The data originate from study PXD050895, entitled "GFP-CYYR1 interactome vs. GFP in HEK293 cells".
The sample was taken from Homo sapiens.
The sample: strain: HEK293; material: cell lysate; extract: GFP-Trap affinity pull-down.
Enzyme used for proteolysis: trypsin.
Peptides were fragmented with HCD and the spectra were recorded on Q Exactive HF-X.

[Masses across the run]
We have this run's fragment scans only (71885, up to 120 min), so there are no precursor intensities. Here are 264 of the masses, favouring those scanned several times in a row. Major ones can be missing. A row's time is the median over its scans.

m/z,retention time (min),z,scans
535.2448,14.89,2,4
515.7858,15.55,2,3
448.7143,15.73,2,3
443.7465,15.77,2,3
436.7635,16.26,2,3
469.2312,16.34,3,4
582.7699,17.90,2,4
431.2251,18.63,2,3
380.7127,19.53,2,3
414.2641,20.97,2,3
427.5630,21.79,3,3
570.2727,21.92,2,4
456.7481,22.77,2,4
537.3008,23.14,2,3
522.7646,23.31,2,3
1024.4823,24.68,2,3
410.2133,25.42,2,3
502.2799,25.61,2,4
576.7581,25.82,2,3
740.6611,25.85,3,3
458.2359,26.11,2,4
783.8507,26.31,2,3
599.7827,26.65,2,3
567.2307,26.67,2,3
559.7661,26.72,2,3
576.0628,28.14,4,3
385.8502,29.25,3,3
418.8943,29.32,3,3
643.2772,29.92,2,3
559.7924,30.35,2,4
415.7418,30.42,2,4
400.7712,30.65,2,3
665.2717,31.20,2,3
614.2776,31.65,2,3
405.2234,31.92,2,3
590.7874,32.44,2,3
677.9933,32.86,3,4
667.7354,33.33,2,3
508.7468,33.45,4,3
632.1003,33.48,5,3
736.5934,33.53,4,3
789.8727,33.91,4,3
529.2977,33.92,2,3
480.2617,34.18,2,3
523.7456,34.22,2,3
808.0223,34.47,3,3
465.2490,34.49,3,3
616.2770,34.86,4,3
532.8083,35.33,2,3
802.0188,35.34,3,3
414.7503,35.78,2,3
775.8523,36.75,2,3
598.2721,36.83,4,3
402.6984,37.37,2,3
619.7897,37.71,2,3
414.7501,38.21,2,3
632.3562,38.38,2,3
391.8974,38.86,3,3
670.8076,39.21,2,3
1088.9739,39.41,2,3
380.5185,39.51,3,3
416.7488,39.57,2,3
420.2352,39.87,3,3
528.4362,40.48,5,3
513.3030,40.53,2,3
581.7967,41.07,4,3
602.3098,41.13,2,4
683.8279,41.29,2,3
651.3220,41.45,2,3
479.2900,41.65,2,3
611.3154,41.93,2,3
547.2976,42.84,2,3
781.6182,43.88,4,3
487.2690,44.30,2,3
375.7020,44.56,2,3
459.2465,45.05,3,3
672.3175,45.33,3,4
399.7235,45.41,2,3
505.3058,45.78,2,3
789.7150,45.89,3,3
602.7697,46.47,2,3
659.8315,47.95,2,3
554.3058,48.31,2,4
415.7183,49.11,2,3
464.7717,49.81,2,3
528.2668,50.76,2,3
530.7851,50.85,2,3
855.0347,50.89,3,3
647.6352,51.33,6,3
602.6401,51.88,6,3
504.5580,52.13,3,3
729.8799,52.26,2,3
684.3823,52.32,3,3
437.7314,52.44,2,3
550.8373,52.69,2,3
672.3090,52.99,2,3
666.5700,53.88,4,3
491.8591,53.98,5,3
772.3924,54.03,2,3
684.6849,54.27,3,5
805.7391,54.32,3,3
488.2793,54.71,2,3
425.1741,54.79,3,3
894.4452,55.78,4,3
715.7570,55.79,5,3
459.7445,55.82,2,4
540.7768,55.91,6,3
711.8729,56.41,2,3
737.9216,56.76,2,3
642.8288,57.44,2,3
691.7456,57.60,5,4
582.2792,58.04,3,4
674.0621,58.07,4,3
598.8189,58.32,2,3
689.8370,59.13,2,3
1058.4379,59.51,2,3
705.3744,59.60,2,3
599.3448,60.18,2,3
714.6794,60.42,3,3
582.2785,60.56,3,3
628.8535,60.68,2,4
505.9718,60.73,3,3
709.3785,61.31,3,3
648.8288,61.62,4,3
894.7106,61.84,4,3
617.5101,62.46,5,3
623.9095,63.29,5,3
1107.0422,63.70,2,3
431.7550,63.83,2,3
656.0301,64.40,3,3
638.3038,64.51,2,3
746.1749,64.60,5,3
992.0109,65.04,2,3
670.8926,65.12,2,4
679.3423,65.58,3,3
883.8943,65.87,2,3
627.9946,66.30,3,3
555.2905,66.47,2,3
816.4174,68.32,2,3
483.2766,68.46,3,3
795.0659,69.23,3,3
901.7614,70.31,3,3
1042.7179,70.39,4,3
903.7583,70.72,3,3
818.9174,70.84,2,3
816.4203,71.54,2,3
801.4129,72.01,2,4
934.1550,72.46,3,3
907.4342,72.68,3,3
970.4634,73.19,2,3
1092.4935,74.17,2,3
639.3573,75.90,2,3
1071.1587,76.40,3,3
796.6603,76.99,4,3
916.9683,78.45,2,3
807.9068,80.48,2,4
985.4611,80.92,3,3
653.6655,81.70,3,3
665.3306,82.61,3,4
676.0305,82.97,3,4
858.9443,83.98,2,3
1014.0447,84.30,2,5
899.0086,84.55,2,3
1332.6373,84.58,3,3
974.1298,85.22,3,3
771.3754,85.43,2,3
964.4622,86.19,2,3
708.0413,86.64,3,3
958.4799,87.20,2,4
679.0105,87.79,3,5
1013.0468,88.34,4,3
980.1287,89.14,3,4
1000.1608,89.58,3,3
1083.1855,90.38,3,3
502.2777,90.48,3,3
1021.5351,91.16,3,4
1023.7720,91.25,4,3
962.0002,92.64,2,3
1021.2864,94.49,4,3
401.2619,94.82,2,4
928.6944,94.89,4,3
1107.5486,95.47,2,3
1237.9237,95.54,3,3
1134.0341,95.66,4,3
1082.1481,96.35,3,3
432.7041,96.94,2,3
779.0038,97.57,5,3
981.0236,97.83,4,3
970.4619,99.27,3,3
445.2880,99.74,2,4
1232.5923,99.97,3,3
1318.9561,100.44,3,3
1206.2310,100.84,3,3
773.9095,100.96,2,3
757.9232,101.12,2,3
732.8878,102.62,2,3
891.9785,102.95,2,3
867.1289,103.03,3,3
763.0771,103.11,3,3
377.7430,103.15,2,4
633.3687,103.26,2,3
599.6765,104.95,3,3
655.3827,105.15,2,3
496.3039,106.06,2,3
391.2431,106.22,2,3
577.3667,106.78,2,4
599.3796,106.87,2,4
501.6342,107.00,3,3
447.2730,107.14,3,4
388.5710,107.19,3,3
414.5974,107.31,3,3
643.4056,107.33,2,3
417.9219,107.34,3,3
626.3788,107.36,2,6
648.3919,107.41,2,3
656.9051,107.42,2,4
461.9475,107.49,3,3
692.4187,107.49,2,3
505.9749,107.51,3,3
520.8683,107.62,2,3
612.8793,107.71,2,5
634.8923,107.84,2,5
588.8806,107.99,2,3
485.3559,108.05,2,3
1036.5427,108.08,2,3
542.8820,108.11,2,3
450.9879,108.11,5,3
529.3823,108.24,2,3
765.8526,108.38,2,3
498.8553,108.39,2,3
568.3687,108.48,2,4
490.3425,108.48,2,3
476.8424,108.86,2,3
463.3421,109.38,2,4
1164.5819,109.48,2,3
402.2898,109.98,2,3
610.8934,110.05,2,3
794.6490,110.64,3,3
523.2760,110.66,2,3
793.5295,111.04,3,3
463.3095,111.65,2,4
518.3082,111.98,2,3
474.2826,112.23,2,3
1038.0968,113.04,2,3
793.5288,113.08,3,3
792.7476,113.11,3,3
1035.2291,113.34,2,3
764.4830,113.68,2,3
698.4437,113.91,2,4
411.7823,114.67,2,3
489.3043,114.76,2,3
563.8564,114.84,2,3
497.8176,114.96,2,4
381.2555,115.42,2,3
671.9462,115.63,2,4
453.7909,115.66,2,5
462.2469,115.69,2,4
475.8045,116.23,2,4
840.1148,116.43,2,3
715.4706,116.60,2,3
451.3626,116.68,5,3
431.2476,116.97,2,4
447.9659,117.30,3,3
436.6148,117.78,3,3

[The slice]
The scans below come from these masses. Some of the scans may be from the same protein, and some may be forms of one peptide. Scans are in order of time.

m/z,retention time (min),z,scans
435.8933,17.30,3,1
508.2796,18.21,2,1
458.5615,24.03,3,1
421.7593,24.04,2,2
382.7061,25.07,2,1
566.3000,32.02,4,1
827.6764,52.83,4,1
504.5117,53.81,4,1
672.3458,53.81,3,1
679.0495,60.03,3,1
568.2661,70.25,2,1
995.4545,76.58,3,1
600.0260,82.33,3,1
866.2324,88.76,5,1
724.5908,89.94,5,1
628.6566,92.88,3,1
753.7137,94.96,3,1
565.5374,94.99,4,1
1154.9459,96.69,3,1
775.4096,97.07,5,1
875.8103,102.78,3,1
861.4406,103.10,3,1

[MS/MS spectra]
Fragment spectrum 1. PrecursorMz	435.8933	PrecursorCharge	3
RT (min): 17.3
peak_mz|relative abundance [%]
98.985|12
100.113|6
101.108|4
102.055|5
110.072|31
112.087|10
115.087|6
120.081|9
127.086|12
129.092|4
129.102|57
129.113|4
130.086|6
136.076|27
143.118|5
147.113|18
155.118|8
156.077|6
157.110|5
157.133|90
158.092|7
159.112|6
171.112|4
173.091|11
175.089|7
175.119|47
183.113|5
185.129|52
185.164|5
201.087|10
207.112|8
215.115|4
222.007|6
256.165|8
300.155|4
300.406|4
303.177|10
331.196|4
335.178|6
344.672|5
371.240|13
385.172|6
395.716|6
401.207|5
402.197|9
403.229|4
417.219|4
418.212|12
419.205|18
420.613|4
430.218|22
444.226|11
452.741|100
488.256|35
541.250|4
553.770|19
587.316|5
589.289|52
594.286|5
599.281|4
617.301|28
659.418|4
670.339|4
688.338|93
Suggested sequence: KASDPNRFTNR (probable, 90%)
Source protein: Protein regulator of cytokinesis 1 (PRC1, O43663)
Labelled peaks: 452.74 y7^2+, 589.29 y10^2+, 175.12 y1, 430.22 precursor-NH3^3+, 553.77 y9^2+, 444.23 y7-NH3^2+, 112.09 immonium R-NH3, 402.20 b4, 120.08 immonium F, 158.09 y1-NH3, 385.17 b4-NH3, 183.11 b2-NH3, 157.11 y1-H2O, 129.11 immonium R, 101.11 a1

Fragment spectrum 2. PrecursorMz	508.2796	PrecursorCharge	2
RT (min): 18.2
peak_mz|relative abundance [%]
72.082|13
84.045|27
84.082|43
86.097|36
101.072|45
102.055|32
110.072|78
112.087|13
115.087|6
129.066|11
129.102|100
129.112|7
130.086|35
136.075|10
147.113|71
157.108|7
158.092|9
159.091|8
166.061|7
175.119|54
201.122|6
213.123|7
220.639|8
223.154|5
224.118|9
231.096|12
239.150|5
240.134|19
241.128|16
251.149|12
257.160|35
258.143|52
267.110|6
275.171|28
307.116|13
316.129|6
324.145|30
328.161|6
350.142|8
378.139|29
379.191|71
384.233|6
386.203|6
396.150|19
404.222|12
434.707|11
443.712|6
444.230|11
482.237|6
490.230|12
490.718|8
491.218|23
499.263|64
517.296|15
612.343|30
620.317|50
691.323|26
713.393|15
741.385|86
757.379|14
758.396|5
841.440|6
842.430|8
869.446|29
Suggested sequence: RVQDLEQK (confident, 99%)
Source protein: Signal transducer and activator of transcription 3 (STAT3, P40763)
Labelled peaks: 129.10 y1-H2O, 741.39 b6, 147.11 y1, 499.26 b4, 258.14 y2-NH3, 101.07 immonium Q, 84.08 immonium K-NH3, 86.10 immonium L/I, 130.09 y1-NH3, 257.16 y2-H2O, 102.06 immonium E, 612.34 b5, 869.45 b7, 275.17 y2, 84.05 immonium E-H2O, 241.13 b4-H2O^2+, 517.30 y4, 713.39 a6, 72.08 immonium V, 112.09 immonium R-NH3, 842.43 y7-NH3, 129.11 a1, 386.20 y3-H2O, 482.24 b4-NH3, 384.23 b3, 841.44 y7-H2O, 239.15 b2-NH3

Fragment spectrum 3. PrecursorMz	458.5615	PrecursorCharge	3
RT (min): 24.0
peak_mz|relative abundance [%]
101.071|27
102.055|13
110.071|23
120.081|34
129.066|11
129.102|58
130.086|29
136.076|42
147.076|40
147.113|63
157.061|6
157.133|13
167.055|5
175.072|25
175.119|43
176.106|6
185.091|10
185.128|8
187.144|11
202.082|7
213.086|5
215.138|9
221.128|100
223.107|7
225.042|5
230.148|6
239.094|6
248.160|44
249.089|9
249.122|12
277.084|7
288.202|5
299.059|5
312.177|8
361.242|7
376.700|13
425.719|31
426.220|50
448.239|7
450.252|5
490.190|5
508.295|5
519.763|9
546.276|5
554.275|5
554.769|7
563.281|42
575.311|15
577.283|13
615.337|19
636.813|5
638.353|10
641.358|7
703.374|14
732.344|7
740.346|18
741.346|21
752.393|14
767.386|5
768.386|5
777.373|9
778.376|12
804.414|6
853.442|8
Suggested sequence: TFSGQTHGFVHR (confident, 99%)
Source protein: Carboxymethylenebutenolidase homolog (CMBL, Q96DG6)
Labelled peaks: 221.13 a2, 175.12 y1, 563.28 y10^2+, 120.08 immonium F, 101.07 immonium Q, 110.07 immonium H, 615.34 y5, 752.39 y6, 376.70 y6^2+, 249.12 b2, 519.76 y9^2+, 853.44 y7, 312.18 y2, 554.77 y10-NH3^2+, 554.28 y10-H2O^2+, 636.81 y11^2+

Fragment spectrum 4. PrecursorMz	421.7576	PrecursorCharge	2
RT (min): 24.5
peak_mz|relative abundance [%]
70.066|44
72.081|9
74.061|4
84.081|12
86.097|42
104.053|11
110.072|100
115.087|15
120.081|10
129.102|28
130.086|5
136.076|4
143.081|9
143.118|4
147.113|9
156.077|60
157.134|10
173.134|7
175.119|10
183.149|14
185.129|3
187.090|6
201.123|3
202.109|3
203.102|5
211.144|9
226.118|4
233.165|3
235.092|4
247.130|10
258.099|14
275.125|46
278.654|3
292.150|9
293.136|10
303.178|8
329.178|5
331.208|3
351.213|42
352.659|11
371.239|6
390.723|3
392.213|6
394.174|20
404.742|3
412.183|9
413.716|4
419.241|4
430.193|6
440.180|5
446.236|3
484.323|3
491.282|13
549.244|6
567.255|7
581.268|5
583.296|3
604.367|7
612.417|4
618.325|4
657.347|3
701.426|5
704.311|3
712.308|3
Suggested sequence: unassigned

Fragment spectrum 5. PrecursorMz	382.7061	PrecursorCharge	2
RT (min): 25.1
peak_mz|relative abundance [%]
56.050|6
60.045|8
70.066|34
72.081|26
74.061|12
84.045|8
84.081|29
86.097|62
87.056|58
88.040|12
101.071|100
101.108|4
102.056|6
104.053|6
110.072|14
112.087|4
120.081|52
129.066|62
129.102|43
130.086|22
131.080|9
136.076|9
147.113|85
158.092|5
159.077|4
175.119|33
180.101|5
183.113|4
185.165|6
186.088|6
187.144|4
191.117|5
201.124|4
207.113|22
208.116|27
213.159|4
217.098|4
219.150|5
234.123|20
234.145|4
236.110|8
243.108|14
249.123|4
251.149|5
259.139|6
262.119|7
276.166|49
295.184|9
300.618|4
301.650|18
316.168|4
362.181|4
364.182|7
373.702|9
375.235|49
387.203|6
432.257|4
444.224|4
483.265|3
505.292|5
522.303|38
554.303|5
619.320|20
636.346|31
Suggested sequence: GANFVTR (probable, 95%)
Source protein: GDP-mannose 4,6 dehydratase (GMDS, O60547)
Labelled peaks: 101.07 a2, 129.07 b2, 87.06 immonium N, 120.08 immonium F, 276.17 y2, 375.24 y3, 522.30 y4, 175.12 y1, 636.35 y5, 72.08 immonium V, 619.32 y5-NH3, 234.12 int(NF-CO), 243.11 b3, 74.06 immonium T, 373.70 precursor-H2O^2+, 262.12 int(NF), 186.09 int(AN), 259.14 y2-NH3, 158.09 y1-NH3, 201.12 int(VT), 112.09 immonium R-NH3, 183.11 int(VT-H2O)

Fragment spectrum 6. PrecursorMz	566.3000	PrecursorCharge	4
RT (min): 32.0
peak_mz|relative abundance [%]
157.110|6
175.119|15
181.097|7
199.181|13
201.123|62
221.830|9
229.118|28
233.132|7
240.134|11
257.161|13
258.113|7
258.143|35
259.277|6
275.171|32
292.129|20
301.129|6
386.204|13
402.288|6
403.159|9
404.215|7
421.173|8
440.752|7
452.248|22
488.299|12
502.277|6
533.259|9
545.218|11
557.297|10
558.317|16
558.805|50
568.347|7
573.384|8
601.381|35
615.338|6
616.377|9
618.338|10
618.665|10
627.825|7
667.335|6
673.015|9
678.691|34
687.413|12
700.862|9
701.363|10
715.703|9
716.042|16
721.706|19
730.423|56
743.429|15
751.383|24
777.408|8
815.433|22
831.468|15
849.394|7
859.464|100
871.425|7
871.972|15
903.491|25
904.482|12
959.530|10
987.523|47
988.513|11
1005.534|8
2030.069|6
Suggested sequence: VEYQIKTFSGQTHGFVHRK (probable, 90%)
Source protein: Carboxymethylenebutenolidase homolog (CMBL, Q96DG6)
Labelled peaks: 201.12 a2, 678.69 y17^3+, 229.12 b2, 751.38 y13^2+, 815.43 y14^2+, 292.13 int(FSG), 721.71 y18^3+, 871.97 y15^2+, 743.43 y6, 701.36 y12^2+ isotope, 700.86 y12^2+, 403.16 int(EYQ-H2O), 421.17 int(EYQ), 440.75 y7^2+

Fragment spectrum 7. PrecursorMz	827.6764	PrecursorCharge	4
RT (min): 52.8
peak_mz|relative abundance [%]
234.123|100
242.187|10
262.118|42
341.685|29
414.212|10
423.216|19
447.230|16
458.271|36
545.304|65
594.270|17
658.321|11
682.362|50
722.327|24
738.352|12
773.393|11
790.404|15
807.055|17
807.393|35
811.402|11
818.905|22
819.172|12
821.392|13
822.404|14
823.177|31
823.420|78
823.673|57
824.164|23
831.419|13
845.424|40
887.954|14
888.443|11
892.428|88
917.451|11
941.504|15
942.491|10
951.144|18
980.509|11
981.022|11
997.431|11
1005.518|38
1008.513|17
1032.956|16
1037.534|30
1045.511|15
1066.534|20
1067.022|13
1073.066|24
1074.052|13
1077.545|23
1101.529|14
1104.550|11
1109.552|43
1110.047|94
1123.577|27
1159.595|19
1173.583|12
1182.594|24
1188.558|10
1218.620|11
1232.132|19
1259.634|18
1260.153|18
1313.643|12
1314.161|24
Suggested sequence: KLNTTTMSNATANSSIRPIFGGTVYHSPVSR (probable, 90%)
Source protein: Protein regulator of cytokinesis 1 (PRC1, O43663)
Labelled peaks: 823.42 precursor-NH3^4+, 545.30 y5, 823.67 precursor-NH3^4+ isotope, 682.36 y6, 845.42 y7, 458.27 y4, 823.18 precursor-H2O^4+, 1037.53 y19^2+, 341.69 y6^2+, 1123.58 y21^2+, 1182.59 b23^2+, 1073.07 y20^2+, 1066.53 b20-NH3^2+, 1232.13 b24^2+, 423.22 y7^2+, 1159.60 y11, 1259.63 y24^2+, 951.14 y27^3+, 790.40 b7, 1045.51 b10-NH3, 887.95 b17-NH3^2+, 1173.58 b23-H2O^2+, 1313.64 b25^2+, 917.45 y26^3+, 980.51 y18^2+, 773.39 b7-NH3, 414.21 y7-H2O^2+, 242.19 b2
Further peaks fit a co-eluting peptide: NFSDNQLQEGKNVIGLQM[Oxidation]GTNR, charge 3, m/z 827.07; its peaks: 262.12 b2, 447.23 y4, 722.33 y6, 892.43 y8, 1005.52 y9, 1218.62 y11

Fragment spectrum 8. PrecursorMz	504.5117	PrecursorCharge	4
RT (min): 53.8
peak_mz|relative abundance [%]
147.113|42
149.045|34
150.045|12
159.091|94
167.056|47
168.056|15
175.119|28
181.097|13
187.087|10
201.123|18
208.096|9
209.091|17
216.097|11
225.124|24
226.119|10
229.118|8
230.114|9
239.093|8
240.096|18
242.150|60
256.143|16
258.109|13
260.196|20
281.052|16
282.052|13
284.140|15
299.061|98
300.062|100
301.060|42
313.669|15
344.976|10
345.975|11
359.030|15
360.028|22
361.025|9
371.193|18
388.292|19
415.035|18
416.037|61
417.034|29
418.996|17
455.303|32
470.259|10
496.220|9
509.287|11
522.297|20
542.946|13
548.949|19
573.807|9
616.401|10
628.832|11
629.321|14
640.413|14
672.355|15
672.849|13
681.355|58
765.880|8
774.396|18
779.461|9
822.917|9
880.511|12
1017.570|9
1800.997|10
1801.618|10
Suggested sequence: LQEPWSQEHTYLDKLK (confident, 99%)
Source protein: MPN domain-containing protein (MPND, Q8N594)
Labelled peaks: 159.09 immonium W, 242.15 b2, 681.36 y11^2+, 147.11 y1, 225.12 b2-NH3, 260.20 y2, 548.95 y13^3+, 388.29 y3, 371.19 b3, 774.40 y12^2+, 672.36 y11-H2O^2+, 629.32 y10-NH3^2+, 672.85 y11-NH3^2+, 880.51 y7, 628.83 y10-H2O^2+, 509.29 y8^2+, 616.40 y5, 779.46 y6, 573.81 y9^2+, 822.92 y13^2+, 1017.57 y8, 765.88 y12-NH3^2+

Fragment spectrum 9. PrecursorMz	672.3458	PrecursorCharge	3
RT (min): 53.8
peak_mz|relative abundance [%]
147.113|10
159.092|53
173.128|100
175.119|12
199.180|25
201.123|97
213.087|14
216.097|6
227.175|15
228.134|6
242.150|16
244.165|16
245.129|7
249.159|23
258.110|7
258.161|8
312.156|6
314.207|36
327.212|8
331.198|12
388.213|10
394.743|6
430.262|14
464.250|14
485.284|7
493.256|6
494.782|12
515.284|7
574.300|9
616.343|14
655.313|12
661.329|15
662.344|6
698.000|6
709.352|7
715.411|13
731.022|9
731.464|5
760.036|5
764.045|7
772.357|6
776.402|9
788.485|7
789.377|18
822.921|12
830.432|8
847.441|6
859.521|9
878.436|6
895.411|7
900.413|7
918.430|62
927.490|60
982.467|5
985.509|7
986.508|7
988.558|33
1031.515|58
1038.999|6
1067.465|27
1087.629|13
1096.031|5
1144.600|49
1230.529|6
Same neutral mass as scan 8, in a different charge state and at about the same time. Recurring here: that scan's b2, y1 and y13^2+.
Suggested sequence: LQEPWSQEHTYLDKLK (probable, 90%)
Source protein: MPN domain-containing protein (MPND, Q8N594)
Labelled peaks: 159.09 immonium W, 242.15 b2, 822.92 y13^2+, 147.11 y1, 878.44 b14^2+
Further peaks fit a co-eluting peptide: TVIIEQSWGSPK, charge 2, m/z 672.86; its peaks: 201.12 b2, 244.17 y2, 314.21 b3, 331.20 y3, 574.30 y5, 661.33 y6, 918.43 y8, 1031.52 y9, 1144.60 y10

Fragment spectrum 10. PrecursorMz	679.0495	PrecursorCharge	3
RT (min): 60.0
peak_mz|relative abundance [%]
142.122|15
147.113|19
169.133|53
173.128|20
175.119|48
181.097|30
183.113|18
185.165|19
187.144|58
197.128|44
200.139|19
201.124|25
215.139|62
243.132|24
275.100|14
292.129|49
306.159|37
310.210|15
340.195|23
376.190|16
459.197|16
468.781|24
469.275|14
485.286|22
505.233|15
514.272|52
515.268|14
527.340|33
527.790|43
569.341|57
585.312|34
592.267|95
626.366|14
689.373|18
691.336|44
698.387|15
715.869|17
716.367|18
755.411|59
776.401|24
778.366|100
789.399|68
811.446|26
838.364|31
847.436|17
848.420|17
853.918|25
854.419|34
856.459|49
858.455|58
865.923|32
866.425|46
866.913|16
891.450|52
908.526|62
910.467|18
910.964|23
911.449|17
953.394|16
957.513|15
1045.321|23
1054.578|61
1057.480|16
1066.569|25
Suggested sequence: VRELQGQIAAITGIAPGGQR (probable, 90%)
Source protein: Ubiquitin thioesterase OTU1 (YOD1, Q5VVQ6)
Labelled peaks: 755.41 y8, 514.27 y5, 856.46 y9, 175.12 y1, 585.31 y6, 811.45 b7, 485.29 y10^2+, 698.39 y7, 626.37 b5

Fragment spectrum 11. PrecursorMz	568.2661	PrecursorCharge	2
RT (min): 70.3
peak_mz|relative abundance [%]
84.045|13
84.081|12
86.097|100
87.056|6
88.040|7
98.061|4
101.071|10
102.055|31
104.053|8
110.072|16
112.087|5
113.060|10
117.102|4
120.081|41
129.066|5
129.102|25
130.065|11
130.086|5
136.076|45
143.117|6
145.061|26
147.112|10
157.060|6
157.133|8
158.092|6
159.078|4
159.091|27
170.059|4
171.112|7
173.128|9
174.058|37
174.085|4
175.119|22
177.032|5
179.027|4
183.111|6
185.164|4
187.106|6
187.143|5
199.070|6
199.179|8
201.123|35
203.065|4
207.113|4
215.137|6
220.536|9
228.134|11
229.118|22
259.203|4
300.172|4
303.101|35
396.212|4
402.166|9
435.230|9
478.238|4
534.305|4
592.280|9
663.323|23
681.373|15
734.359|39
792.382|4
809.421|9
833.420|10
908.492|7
Suggested sequence: [Acetyl]-MEVAANCSLR (confident, 99%)
Source protein: NudC domain-containing protein 1 (NUDCD1, Q96RS6)
Labelled peaks: 86.10 immonium L/I, 734.36 y7, 174.06 b1, 303.10 b2, 102.06 immonium E, 663.32 y6, 175.12 y1, 84.05 immonium E-H2O, 833.42 y8, 592.28 y5, 402.17 b3, 104.05 immonium M, 87.06 immonium N, 158.09 y1-NH3, 112.09 immonium R-NH3, 478.24 y4

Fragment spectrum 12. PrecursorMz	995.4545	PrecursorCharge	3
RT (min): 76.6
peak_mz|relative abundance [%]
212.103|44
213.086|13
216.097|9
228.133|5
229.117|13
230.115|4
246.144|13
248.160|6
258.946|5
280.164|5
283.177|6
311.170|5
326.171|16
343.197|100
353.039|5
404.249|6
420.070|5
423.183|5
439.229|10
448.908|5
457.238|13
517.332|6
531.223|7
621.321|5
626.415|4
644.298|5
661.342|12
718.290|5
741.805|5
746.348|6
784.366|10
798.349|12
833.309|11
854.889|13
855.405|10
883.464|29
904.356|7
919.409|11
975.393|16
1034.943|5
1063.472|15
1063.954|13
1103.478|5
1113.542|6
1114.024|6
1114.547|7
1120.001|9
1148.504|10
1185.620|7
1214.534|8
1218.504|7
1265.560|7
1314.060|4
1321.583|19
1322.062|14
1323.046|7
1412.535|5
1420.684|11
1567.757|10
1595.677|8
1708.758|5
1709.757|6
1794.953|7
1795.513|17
Suggested sequence: KSEDEEDAAKDTYIIECQGIGMTNPNL (confident, 99%)
Source protein: RNA 3'-terminal phosphate cyclase (RTCA, O00442)
Labelled peaks: 343.20 y3, 212.10 int(NP), 1321.58 b24^2+, 975.39 b9, 326.17 y3-NH3, 1063.47 b19^2+, 246.14 y2, 854.89 b15^2+, 229.12 y2-NH3, 457.24 y4, 798.35 b14^2+, 833.31 b7, 919.41 b16^2+, 1148.50 b21^2+, 439.23 y4-H2O, 1120.00 b20^2+, 216.10 int(TN), 1595.68 b14, 904.36 b8, 1218.50 b11, 746.35 y7, 1709.76 b15 isotope, 741.81 b13^2+, 1708.76 b15, 718.29 b6, 1034.94 b18^2+, 1103.48 b10, 228.13 y2-H2O

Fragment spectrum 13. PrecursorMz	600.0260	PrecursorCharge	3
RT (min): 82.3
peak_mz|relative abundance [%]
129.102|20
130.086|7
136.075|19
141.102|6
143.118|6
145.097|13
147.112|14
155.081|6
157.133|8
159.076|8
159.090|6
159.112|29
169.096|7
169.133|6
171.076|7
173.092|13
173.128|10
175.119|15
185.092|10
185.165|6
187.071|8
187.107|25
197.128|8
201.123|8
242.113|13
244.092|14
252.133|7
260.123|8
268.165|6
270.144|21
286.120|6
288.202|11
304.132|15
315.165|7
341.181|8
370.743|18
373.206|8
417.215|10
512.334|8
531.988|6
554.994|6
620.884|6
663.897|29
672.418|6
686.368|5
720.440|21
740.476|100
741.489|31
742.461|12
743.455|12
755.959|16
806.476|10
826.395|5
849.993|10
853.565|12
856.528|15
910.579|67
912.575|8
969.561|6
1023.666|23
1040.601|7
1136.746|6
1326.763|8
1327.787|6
Suggested sequence: VSTALSCLLGLPLRVQK (confident, 99%)
Source protein: RNA 3'-terminal phosphate cyclase (RTCA, O00442)
Labelled peaks: 740.48 y6, 910.58 y8, 159.11 a2, 663.90 y12^2+, 187.11 b2, 1023.67 y9, 720.44 y13^2+, 270.14 b3-H2O, 129.10 y1-H2O, 370.74 y6^2+, 755.96 y14^2+, 304.13 int(LSC), 147.11 y1, 242.11 int(STA-H2O), 173.09 int(TA), 145.10 int(TA-CO), 853.57 y7, 849.99 y16^2+, 173.13 int(LS-CO), 417.22 int(LSCL), 806.48 y15^2+, 373.21 int(STAL), 341.18 b4-H2O, 260.12 int(STA), 201.12 int(LS), 512.33 y9^2+, 169.10 b2-H2O, 130.09 y1-NH3, 155.08 int(TA-H2O), 268.17 int(GLP), 1136.75 y10, 286.12 int(LSC-H2O)

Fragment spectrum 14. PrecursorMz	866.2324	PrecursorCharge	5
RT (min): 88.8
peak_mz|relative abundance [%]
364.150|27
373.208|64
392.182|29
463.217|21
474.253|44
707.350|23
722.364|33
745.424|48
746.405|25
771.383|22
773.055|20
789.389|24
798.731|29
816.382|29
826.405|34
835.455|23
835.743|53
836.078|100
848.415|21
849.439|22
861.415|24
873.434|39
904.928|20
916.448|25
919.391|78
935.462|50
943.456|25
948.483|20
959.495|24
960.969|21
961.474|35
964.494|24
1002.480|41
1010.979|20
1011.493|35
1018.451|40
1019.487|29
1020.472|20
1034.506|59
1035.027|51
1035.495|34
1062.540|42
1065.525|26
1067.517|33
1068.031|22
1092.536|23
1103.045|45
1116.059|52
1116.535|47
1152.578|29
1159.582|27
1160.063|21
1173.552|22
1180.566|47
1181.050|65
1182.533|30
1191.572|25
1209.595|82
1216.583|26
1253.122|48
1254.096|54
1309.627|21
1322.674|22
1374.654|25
Suggested sequence: STPGLRPQHLSGLEMIRDLCDGQLEGAEIGSTEITFTPEK at M+1 (probable, 90%)
Source protein: RNA 3'-terminal phosphate cyclase (RTCA, O00442)
Labelled peaks: 836.08 b23^3+ isotope, 1209.60 y11, 373.21 y3, 835.74 b23^3+, 935.46 b26^3+, 1253.12 b23^2+, 1180.57 b22-NH3^2+, 474.25 y4, 873.43 b24^3+, 722.36 y6, 1152.58 y10, 1065.53 y9, 916.45 b25^3+, 1191.57 y11-H2O, 964.49 y8, 835.46 y7, 1322.67 y12

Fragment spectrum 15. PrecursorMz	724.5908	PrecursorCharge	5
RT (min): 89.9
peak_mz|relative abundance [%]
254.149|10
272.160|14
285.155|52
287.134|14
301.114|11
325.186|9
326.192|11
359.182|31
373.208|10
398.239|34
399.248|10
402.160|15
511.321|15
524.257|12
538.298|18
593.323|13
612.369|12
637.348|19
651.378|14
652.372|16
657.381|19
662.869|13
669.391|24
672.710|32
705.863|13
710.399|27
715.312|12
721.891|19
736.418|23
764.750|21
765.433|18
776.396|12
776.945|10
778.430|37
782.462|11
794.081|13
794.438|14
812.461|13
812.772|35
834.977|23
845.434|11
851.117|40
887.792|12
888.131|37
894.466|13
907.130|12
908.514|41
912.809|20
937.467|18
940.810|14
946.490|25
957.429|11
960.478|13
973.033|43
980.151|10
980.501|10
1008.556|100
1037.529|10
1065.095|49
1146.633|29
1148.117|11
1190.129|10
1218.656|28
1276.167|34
Suggested sequence: NVALITGITGQDGSYLAEFLLEKGYEVHGIVRR (confident, 99%)
Source protein: GDP-mannose 4,6 dehydratase (GMDS, O60547)
Labelled peaks: 1008.56 y17^2+, 285.16 b3, 1065.10 y18^2+, 973.03 y16^2+, 908.51 y15^2+, 851.12 y22^3+, 778.43 y13^2+, 812.77 y21^3+, 1276.17 y22^2+, 398.24 b4, 672.71 y17^3+, 1146.63 y19^2+, 1218.66 y21^2+, 710.40 y18^3+, 946.49 y25^3+, 669.39 b7, 834.98 y14^2+, 764.75 y19^3+, 912.81 y24^3+, 721.89 y12^2+, 657.38 y11^2+, 652.37 b7-NH3, 511.32 b5, 402.16 int(TGQD), 272.16 int(ITG), 287.13 int(TGQ), 651.38 b7-H2O, 593.32 y10^2+, 612.37 b6, 782.46 b8, 301.11 int(GQD), 1190.13 y20^2+, 373.21 int(TGIT), 254.15 int(ITG-H2O)

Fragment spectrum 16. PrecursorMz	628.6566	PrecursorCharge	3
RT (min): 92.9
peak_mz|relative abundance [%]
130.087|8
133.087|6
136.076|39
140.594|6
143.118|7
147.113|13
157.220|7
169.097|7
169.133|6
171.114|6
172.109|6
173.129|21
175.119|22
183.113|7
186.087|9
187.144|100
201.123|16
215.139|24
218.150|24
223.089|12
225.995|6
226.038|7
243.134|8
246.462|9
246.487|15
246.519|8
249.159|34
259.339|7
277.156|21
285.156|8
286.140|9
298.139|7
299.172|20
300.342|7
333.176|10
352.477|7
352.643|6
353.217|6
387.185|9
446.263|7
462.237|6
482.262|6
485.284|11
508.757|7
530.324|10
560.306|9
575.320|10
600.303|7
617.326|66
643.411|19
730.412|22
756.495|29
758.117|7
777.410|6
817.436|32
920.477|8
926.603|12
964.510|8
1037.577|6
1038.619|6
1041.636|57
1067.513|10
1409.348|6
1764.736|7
Suggested sequence: IYLGQLECFSLGNLDAK (confident, 99%)
Source protein: GDP-mannose 4,6 dehydratase (GMDS, O60547)
Labelled peaks: 617.33 y6, 136.08 immonium Y, 249.16 a2, 817.44 b7, 218.15 y2, 730.41 y7, 277.16 b2, 299.17 int(LGQ), 201.12 y2-NH3, 147.11 y1, 333.18 y3, 575.32 b5, 1067.51 b9, 560.31 y5, 285.16 int(LGN), 130.09 y1-NH3, 964.51 y9, 600.30 y6-NH3, 446.26 y4, 462.24 int(YLGQ)

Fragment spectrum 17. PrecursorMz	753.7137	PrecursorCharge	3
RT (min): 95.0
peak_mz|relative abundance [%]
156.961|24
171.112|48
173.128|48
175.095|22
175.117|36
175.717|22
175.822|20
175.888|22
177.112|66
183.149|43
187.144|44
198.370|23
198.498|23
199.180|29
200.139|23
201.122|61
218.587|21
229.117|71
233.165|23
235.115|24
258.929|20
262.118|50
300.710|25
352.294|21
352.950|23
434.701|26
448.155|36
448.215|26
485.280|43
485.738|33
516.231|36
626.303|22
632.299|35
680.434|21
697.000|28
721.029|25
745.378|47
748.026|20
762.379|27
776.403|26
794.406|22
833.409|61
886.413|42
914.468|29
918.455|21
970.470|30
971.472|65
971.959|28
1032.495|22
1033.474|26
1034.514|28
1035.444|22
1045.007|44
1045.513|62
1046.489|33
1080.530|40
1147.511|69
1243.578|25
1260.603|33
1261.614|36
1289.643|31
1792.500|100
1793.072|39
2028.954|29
Suggested sequence: VAFDELVREMVHADVELMR (probable, 90%)
Source protein: GDP-mannose 4,6 dehydratase (GMDS, O60547)
Labelled peaks: 971.47 y16^2+, 1045.51 y17^2+ isotope, 833.41 y7, 171.11 b2, 1045.01 y17^2+, 1080.53 y18^2+, 175.12 y1, 485.74 y8^2+, 1289.64 b11, 970.47 y8, 762.38 y6, 748.03 precursor-NH3^3+

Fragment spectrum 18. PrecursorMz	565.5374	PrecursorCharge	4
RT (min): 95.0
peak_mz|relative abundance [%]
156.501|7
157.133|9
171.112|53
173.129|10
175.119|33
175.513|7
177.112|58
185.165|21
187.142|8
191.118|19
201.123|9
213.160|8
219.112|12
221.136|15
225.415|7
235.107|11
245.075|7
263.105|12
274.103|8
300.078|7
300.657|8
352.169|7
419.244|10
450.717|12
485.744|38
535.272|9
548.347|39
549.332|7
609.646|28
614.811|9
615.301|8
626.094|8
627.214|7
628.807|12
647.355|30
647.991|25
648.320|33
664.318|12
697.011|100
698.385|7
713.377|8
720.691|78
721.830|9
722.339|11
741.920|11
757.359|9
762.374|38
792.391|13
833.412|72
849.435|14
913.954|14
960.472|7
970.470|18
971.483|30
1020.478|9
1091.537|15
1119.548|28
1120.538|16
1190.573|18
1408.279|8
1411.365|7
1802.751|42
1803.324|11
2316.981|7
The same neutral mass as scan 17, at another charge and at about the same time. Shared peaks include scan 17's b2, y1, y6, y7, y8, y8^2+ and y16^2+.
Suggested sequence: VAFDELVREMVHADVELMR (confident, 99%)
Source protein: GDP-mannose 4,6 dehydratase (GMDS, O60547)
Labelled peaks: 697.01 y17^3+, 720.69 y18^3+, 833.41 y7, 171.11 b2, 485.74 y8^2+, 762.37 y6, 648.32 y16^3+ isotope, 175.12 y1, 971.48 y16^2+, 647.36 y5, 609.65 y15^3+, 647.99 y16^3+, 185.17 int(LV-CO), 191.12 int(AF-CO), 1190.57 b10, 970.47 y8, 913.95 y15^2+, 849.44 y14^2+, 263.11 int(FD), 219.11 int(AF), 235.11 int(FD-CO), 419.24 y3, 535.27 y9^2+, 213.16 int(LV), 245.08 int(DE)

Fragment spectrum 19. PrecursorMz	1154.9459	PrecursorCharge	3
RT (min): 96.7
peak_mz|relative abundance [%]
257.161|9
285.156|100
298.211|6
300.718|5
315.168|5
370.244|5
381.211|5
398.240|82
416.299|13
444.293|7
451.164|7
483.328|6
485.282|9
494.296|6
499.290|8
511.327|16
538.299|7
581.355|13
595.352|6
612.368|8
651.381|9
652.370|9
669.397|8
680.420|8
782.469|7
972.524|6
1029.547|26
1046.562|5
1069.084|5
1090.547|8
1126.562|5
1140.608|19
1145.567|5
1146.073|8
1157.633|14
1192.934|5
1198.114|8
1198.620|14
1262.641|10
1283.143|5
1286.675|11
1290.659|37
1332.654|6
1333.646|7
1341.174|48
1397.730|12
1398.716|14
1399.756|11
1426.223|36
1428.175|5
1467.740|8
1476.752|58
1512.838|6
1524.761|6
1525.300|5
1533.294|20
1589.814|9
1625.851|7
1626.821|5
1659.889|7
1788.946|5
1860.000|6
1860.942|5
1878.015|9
Relative to scan 15, the neutral mass is about 156.10 Da lighter. Recurring here: scan 15's b3, b4, b5, b6, b7 and b8. Moved by the same mass, divided by the ion's charge: that scan's y21^2+ to 1140.61 (y20^2+ here), y22^2+ to 1198.11 (y21^2+ here).
Suggested sequence: NVALITGITGQDGSYLAEFLLEKGYEVHGIVR (confident, 99%)
Source protein: GDP-mannose 4,6 dehydratase (GMDS, O60547)
Labelled peaks: 285.16 b3, 398.24 b4, 1476.75 y27^2+, 1341.17 y24^2+, 1290.66 y23^2+, 1426.22 y26^2+, 1029.55 y9, 1533.29 y28^2+, 1140.61 y20^2+, 511.33 b5, 1198.62 y21^2+ isotope, 1157.63 y10, 581.36 y5, 1397.73 y25^2+, 1286.68 y11, 1399.76 y12, 257.16 a3, 651.38 b7-H2O, 1589.81 y29^2+, 652.37 b7-NH3, 680.42 y6, 1198.11 y21^2+, 612.37 b6, 669.40 b7, 1467.74 y27-H2O^2+, 782.47 b8, 444.29 y4, 1659.89 y14, 1860.00 y16, 483.33 a5, 1332.65 y24-NH3^2+, 972.52 y8, 1524.76 y28-NH3^2+, 298.21 int(ALI), 595.35 b6-NH3, 1512.84 y13, 494.30 b5-NH3, 1788.95 y15, 381.21 b4-NH3, 315.17 int(EKG), 370.24 y3-NH3

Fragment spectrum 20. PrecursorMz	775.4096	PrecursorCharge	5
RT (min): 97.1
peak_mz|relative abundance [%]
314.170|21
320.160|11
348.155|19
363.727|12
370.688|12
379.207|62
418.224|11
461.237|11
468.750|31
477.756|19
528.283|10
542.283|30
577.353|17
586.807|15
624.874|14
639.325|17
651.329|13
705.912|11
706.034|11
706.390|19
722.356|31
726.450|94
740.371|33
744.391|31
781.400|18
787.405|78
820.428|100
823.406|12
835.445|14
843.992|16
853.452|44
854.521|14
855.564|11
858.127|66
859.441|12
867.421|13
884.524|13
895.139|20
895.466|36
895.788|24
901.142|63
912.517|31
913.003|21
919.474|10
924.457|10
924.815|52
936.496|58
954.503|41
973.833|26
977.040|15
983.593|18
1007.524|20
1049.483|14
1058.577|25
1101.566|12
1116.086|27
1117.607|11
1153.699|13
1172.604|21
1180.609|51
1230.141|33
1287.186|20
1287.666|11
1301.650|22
Suggested sequence: IHQPYTLTFAELVEDYEHYIKEGLEKPVEIIR (confident, 99%)
Source protein: Probable ATP-dependent RNA helicase DDX20 (DDX20, Q9UHI6)
Labelled peaks: 820.43 y20^3+, 726.45 y6, 787.41 y19^3+, 858.13 y21^3+, 901.14 y22^3+, 379.21 b3, 936.50 b8-H2O, 924.82 y23^3+, 1180.61 y19^2+, 853.45 b7, 954.50 b8, 740.37 b6, 1230.14 y20^2+, 912.52 y15^2+, 744.39 y18^3+, 722.36 b6-H2O, 468.75 b8-H2O^2+, 542.28 b9-H2O^2+, 1116.09 y18^2+, 973.83 y24^3+, 1058.58 y17^2+, 1301.65 b11, 314.17 int(AEL), 1172.60 b10, 1007.52 y25^3+, 477.76 b8^2+, 348.16 int(FAE), 983.59 y8, 577.35 y10^2+, 639.33 b5, 843.99 y14^2+, 586.81 b10^2+, 977.04 y16^2+, 835.45 b7-H2O, 651.33 b11^2+, 1153.70 y10, 370.69 b6^2+, 363.73 y6^2+, 1101.57 b9, 320.16 b5^2+, 418.22 b7-H2O^2+, 705.91 y12^2+, 461.24 int(FAEL)

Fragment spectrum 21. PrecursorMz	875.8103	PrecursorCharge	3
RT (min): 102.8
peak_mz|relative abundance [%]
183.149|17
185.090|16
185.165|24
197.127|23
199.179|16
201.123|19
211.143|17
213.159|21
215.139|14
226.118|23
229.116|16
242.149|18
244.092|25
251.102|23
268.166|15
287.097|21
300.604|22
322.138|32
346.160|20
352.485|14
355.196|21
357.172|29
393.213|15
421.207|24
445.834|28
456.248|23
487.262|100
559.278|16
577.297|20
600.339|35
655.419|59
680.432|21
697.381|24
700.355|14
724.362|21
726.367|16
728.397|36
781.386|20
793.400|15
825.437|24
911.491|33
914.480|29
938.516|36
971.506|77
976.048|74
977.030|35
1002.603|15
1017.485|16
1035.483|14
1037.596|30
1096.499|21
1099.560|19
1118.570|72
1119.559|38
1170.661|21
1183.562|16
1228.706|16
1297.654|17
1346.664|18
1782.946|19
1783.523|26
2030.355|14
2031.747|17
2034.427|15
Suggested sequence: SPVDAGKAVIVIQDIFGWQLPNTR at M+1 (confident, 99%)
Source protein: Carboxymethylenebutenolidase homolog (CMBL, Q96DG6)
Labelled peaks: 487.26 y4, 971.51 y8, 1118.57 y9, 938.52 b10, 728.40 y6, 977.03 y17-NH3^2+, 600.34 y5, 1037.60 b11, 357.17 int(IQD), 914.48 y7, 244.09 int(DAG), 825.44 b9, 697.38 b14^2+, 1782.95 y15-NH3, 1346.66 y11, 185.09 b2, 726.37 b8

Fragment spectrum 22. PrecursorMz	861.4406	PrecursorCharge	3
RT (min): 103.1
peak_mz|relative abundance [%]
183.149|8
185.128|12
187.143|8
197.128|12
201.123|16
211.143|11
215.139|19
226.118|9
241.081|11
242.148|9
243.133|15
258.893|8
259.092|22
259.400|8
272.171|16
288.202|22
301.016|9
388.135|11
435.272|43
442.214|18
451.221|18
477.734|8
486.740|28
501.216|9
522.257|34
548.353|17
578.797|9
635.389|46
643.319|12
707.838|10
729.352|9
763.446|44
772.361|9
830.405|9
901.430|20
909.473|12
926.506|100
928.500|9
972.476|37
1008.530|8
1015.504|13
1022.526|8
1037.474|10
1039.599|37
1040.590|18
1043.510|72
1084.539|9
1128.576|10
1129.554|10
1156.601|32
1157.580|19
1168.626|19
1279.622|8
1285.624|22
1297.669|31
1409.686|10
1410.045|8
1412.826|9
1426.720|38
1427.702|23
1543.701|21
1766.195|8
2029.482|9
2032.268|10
Suggested sequence: SRLGDAETAAAIEEEIYQSLFLR (confident, 99%)
Source protein: MPN domain-containing protein (MPND, Q8N594)
Labelled peaks: 926.51 y7, 1043.51 b11, 635.39 y5, 763.45 y6, 435.27 y3, 1426.72 y11, 972.48 b10, 1039.60 y8, 522.26 b11^2+, 1156.60 b12, 1297.67 y10, 486.74 b10^2+, 1285.62 b13, 288.20 y2, 259.09 int(EE), 1543.70 b15, 901.43 b9, 1168.63 y9, 215.14 int(IE-CO), 442.21 b9-H2O^2+, 451.22 b9^2+, 548.35 y4, 201.12 int(SL), 243.13 int(IE), 185.13 int(AI), 643.32 b13^2+, 909.47 y7-NH3, 241.08 int(EE-H2O), 388.14 int(EEE), 1409.69 y11-NH3, 707.84 b14^2+, 578.80 b12^2+, 501.22 int(IEEE), 772.36 b15^2+, 729.35 b7, 830.41 b8, 477.73 b10-H2O^2+

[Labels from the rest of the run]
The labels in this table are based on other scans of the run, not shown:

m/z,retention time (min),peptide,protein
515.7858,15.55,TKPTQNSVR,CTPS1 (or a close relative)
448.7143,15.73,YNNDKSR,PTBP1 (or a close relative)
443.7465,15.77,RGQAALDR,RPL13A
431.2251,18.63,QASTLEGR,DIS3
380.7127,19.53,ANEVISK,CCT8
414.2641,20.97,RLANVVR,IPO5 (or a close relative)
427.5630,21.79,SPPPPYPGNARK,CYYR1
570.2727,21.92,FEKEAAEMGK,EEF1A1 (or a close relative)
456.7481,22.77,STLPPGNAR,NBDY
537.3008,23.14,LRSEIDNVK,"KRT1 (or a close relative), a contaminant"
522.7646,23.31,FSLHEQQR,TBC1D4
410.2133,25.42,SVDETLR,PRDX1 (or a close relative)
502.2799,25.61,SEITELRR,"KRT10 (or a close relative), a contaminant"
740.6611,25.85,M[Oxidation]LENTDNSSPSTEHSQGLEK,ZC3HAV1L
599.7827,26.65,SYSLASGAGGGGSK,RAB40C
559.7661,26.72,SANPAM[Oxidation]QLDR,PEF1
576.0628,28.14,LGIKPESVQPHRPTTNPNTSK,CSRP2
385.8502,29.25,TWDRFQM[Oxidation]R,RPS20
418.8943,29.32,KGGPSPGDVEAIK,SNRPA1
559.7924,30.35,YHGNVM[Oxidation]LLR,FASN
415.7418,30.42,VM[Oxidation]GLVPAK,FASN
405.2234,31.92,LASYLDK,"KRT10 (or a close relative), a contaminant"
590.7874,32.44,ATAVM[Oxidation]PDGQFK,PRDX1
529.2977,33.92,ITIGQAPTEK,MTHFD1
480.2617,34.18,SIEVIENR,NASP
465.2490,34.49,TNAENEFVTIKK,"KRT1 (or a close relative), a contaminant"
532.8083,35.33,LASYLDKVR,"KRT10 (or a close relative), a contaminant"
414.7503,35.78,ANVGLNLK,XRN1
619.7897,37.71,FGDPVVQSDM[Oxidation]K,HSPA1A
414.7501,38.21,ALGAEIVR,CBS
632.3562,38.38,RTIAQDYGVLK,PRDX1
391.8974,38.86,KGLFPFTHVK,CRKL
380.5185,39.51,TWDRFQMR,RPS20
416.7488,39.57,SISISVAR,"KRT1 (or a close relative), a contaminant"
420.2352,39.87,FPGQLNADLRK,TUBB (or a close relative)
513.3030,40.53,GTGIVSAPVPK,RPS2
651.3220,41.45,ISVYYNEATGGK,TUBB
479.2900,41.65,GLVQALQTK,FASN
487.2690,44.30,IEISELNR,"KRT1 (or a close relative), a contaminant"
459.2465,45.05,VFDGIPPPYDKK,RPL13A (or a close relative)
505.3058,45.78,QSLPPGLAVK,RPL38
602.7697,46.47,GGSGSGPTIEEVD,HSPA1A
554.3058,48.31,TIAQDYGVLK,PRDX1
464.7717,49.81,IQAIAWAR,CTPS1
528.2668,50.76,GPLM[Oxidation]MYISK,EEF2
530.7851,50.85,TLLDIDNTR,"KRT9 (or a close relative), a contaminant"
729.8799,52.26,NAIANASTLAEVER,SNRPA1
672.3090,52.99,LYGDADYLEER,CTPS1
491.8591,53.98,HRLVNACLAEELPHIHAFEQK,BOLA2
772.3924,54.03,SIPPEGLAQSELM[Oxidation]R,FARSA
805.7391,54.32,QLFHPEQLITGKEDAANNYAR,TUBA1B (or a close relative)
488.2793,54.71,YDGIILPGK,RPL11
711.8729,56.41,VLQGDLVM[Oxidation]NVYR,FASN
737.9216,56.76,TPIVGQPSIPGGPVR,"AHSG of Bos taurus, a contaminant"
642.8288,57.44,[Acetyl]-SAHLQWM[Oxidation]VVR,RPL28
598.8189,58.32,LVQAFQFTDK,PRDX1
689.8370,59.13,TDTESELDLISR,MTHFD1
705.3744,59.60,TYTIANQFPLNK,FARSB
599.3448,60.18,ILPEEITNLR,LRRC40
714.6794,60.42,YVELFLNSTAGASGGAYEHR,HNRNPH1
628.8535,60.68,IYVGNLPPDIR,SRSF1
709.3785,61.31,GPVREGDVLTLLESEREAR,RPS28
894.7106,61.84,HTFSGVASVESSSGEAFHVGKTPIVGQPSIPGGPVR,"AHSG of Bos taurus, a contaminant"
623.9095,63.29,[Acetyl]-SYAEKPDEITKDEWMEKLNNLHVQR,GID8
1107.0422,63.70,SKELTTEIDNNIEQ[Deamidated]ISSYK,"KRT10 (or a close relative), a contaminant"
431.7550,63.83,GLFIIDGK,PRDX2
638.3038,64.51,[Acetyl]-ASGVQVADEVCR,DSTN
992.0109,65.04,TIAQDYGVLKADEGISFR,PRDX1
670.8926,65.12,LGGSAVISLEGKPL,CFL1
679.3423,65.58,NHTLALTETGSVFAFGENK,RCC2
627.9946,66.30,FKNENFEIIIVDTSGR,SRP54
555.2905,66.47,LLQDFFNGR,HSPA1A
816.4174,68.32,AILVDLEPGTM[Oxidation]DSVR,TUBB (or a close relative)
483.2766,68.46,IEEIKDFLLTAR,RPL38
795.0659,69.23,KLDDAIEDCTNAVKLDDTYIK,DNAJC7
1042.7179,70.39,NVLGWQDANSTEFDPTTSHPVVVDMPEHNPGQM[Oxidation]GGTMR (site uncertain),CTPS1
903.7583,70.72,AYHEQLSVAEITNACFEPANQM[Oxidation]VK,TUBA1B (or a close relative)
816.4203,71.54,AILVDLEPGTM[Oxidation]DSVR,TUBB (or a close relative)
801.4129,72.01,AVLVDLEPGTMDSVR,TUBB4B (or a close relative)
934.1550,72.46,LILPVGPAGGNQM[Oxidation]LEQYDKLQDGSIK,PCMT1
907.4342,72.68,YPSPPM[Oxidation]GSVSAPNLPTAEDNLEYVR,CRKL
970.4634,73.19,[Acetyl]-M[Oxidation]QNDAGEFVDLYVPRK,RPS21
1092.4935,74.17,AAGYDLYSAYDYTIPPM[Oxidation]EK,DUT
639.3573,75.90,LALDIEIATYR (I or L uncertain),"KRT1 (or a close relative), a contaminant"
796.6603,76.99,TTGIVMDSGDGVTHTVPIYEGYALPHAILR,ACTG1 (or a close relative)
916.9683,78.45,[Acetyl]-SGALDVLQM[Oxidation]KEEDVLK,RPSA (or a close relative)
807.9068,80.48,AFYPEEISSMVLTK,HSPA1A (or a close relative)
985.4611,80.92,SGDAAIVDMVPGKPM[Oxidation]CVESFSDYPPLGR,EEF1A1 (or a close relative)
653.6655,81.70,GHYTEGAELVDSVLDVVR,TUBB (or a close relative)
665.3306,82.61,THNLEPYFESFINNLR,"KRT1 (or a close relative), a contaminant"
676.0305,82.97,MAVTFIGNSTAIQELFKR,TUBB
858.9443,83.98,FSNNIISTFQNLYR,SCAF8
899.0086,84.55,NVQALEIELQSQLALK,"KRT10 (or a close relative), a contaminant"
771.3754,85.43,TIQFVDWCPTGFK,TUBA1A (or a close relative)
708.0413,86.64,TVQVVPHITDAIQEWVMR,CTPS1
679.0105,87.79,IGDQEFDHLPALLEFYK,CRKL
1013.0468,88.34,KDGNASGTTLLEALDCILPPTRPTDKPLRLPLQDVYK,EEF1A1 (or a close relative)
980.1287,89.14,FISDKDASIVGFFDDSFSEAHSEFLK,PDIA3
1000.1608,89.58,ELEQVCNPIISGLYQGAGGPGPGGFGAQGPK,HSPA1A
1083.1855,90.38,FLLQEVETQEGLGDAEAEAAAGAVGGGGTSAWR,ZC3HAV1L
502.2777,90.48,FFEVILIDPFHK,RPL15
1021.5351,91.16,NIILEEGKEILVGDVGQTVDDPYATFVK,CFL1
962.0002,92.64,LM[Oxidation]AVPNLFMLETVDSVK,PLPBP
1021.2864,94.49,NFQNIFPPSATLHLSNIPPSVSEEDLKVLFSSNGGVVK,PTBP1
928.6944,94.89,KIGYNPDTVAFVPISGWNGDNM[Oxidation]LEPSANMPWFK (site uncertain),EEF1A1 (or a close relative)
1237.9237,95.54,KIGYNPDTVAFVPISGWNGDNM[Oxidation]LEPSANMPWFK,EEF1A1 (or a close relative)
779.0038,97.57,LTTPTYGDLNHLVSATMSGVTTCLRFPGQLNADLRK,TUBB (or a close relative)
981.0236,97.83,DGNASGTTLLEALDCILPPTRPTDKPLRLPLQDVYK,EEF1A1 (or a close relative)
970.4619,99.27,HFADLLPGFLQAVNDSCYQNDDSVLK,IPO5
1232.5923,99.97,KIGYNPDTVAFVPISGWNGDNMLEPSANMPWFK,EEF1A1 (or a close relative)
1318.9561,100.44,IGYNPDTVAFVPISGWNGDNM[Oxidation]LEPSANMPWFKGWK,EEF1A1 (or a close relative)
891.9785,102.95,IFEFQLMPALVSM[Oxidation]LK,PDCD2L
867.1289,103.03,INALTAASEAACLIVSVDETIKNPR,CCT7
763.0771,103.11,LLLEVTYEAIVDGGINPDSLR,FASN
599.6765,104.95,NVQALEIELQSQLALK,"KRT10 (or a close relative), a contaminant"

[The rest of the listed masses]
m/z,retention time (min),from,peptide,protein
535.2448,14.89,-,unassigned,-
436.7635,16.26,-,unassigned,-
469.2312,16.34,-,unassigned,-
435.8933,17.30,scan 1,KASDPNRFTNR,PRC1
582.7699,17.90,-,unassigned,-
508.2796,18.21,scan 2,RVQDLEQK,STAT3
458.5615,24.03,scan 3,TFSGQTHGFVHR,CMBL
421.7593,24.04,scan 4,unassigned,-
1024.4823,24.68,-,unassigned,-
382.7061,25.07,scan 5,GANFVTR,GMDS
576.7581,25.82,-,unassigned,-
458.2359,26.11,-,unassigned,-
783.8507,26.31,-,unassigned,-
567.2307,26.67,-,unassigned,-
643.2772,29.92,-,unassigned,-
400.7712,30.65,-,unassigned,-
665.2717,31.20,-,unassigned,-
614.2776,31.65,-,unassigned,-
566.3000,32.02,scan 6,VEYQIKTFSGQTHGFVHRK,CMBL
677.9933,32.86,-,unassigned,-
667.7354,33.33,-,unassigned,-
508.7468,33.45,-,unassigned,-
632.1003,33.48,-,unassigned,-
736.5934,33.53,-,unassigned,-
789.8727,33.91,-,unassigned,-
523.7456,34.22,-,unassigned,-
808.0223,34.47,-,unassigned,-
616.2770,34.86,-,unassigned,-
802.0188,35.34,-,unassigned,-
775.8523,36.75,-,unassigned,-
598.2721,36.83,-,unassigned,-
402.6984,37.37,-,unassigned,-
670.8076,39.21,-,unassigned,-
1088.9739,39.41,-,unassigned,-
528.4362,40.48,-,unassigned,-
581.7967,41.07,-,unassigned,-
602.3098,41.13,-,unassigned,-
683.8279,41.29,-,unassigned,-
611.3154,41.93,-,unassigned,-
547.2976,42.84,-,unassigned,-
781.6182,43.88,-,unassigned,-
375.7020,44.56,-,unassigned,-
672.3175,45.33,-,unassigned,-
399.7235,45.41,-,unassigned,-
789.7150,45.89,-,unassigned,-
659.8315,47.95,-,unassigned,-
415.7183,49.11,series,"probably a PEG-type polymer or detergent, one of a series with steps of C2H4O",-
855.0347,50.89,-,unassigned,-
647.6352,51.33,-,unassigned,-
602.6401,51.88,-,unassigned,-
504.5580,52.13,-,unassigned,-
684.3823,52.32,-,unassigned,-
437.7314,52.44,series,"probably a PEG-type polymer or detergent, one of a series with steps of C2H4O",-
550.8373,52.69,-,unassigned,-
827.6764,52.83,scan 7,KLNTTTMSNATANSSIRPIFGGTVYHSPVSR,PRC1
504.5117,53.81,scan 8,LQEPWSQEHTYLDKLK,MPND
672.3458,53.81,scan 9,LQEPWSQEHTYLDKLK,MPND
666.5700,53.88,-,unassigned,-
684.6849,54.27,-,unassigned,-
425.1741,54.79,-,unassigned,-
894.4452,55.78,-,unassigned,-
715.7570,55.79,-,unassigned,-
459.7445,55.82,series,"probably a PEG-type polymer or detergent, one of a series with steps of C2H4O",-
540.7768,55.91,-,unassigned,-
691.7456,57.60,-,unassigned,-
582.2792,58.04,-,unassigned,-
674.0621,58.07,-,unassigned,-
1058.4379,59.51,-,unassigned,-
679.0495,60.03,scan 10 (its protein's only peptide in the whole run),VRELQGQIAAITGIAPGGQR,YOD1 (rests on one peptide)
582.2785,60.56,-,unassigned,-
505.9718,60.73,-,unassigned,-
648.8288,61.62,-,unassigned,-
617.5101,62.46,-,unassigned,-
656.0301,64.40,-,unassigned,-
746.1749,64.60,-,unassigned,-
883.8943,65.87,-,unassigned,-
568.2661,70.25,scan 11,[Acetyl]-MEVAANCSLR,NUDCD1
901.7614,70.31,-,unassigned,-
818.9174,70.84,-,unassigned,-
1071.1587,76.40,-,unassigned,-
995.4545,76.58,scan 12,KSEDEEDAAKDTYIIECQGIGMTNPNL,RTCA
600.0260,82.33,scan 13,VSTALSCLLGLPLRVQK,RTCA
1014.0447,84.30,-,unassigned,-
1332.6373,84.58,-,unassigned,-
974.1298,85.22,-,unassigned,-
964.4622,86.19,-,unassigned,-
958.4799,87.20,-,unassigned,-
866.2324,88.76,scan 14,STPGLRPQHLSGLEMIRDLCDGQLEGAEIGSTEITFTPEK at M+1,RTCA
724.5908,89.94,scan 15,NVALITGITGQDGSYLAEFLLEKGYEVHGIVRR,GMDS
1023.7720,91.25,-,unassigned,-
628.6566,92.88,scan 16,IYLGQLECFSLGNLDAK,GMDS
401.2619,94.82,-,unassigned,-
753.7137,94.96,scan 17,VAFDELVREMVHADVELMR,GMDS
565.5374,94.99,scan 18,VAFDELVREMVHADVELMR,GMDS
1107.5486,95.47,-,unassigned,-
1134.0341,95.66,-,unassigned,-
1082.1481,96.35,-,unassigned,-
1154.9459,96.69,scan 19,NVALITGITGQDGSYLAEFLLEKGYEVHGIVR,GMDS
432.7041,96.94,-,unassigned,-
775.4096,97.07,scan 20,IHQPYTLTFAELVEDYEHYIKEGLEKPVEIIR,DDX20
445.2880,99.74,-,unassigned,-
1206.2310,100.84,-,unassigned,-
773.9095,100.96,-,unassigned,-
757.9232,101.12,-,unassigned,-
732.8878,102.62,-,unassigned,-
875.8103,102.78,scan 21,SPVDAGKAVIVIQDIFGWQLPNTR at M+1,CMBL
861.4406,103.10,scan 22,SRLGDAETAAAIEEEIYQSLFLR,MPND
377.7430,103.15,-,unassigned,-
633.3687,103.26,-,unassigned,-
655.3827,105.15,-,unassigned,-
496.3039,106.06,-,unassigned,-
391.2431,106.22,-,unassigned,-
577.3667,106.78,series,"probably a PEG-type polymer or detergent, one of a series with steps of C2H4O",-
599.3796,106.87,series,"probably a PEG-type polymer or detergent, one of a series with steps of C2H4O",-
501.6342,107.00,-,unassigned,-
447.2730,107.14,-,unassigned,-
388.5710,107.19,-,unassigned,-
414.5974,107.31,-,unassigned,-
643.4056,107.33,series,"probably a PEG-type polymer or detergent, one of a series with steps of C2H4O",-
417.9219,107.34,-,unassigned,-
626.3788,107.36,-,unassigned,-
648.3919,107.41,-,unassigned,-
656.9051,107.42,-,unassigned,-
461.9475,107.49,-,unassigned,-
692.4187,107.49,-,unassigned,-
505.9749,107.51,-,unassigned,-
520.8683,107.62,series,"probably a PEG-type polymer or detergent, one of a series with steps of C2H4O",-
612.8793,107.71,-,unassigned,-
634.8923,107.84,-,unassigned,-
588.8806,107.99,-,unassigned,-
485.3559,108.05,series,"probably a PEG-type polymer or detergent, one of a series with steps of C2H4O",-
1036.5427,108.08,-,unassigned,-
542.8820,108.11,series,"probably a PEG-type polymer or detergent, one of a series with steps of C2H4O",-
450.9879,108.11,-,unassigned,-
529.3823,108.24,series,"probably a PEG-type polymer or detergent, one of a series with steps of C2H4O",-
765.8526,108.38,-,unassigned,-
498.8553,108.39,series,"probably a PEG-type polymer or detergent, one of a series with steps of C2H4O",-
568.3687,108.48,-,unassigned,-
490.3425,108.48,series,"probably a PEG-type polymer or detergent, one of a series with steps of C2H4O",-
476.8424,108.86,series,"probably a PEG-type polymer or detergent, one of a series with steps of C2H4O",-
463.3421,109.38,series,"probably a PEG-type polymer or detergent, one of a series with steps of C2H4O",-
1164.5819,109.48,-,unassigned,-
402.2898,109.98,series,"probably a PEG-type polymer or detergent, one of a series with steps of C2H4O",-
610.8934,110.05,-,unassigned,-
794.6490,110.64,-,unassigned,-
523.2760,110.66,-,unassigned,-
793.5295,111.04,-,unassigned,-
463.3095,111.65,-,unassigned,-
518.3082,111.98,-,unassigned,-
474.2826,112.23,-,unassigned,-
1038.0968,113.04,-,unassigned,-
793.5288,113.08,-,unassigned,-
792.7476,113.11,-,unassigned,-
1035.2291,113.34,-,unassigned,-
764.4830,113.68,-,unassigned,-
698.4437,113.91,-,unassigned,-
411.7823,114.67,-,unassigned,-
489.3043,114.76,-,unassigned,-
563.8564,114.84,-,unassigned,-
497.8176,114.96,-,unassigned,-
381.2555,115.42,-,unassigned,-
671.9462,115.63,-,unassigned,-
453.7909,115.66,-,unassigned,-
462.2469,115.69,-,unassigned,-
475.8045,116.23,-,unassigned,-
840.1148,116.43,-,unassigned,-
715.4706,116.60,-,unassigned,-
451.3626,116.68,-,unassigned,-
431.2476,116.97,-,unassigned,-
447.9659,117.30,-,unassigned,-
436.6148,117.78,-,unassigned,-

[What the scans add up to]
- Scans 1 and 7: 2 peptides of Protein regulator of cytokinesis 1 (PRC1, O43663). These scans cover residues 371-381 and 487-517 of its 620 residues.
- Scans 3, 6 and 21: 3 peptides of Carboxymethylenebutenolidase homolog (CMBL, Q96DG6). These scans cover residues 37-60 and 200-218 of its 245 residues.
- Scans 5, 15, 16, 17, 18 and 19: 5 peptides of GDP-mannose 4,6 dehydratase (GMDS, O60547). These scans cover residues 24-56, 215-221, 230-246 and 349-367 of its 372 residues.
- Scans 8, 9 and 22: 2 peptides of MPN domain-containing protein (MPND, Q8N594). These scans cover residues 318-340 and 428-443 of its 471 residues.
- Scans 12, 13 and 14: 3 peptides of RNA 3'-terminal phosphate cyclase (RTCA, O00442). These scans cover residues 22-38, 44-83 and 340-366 of its 366 residues.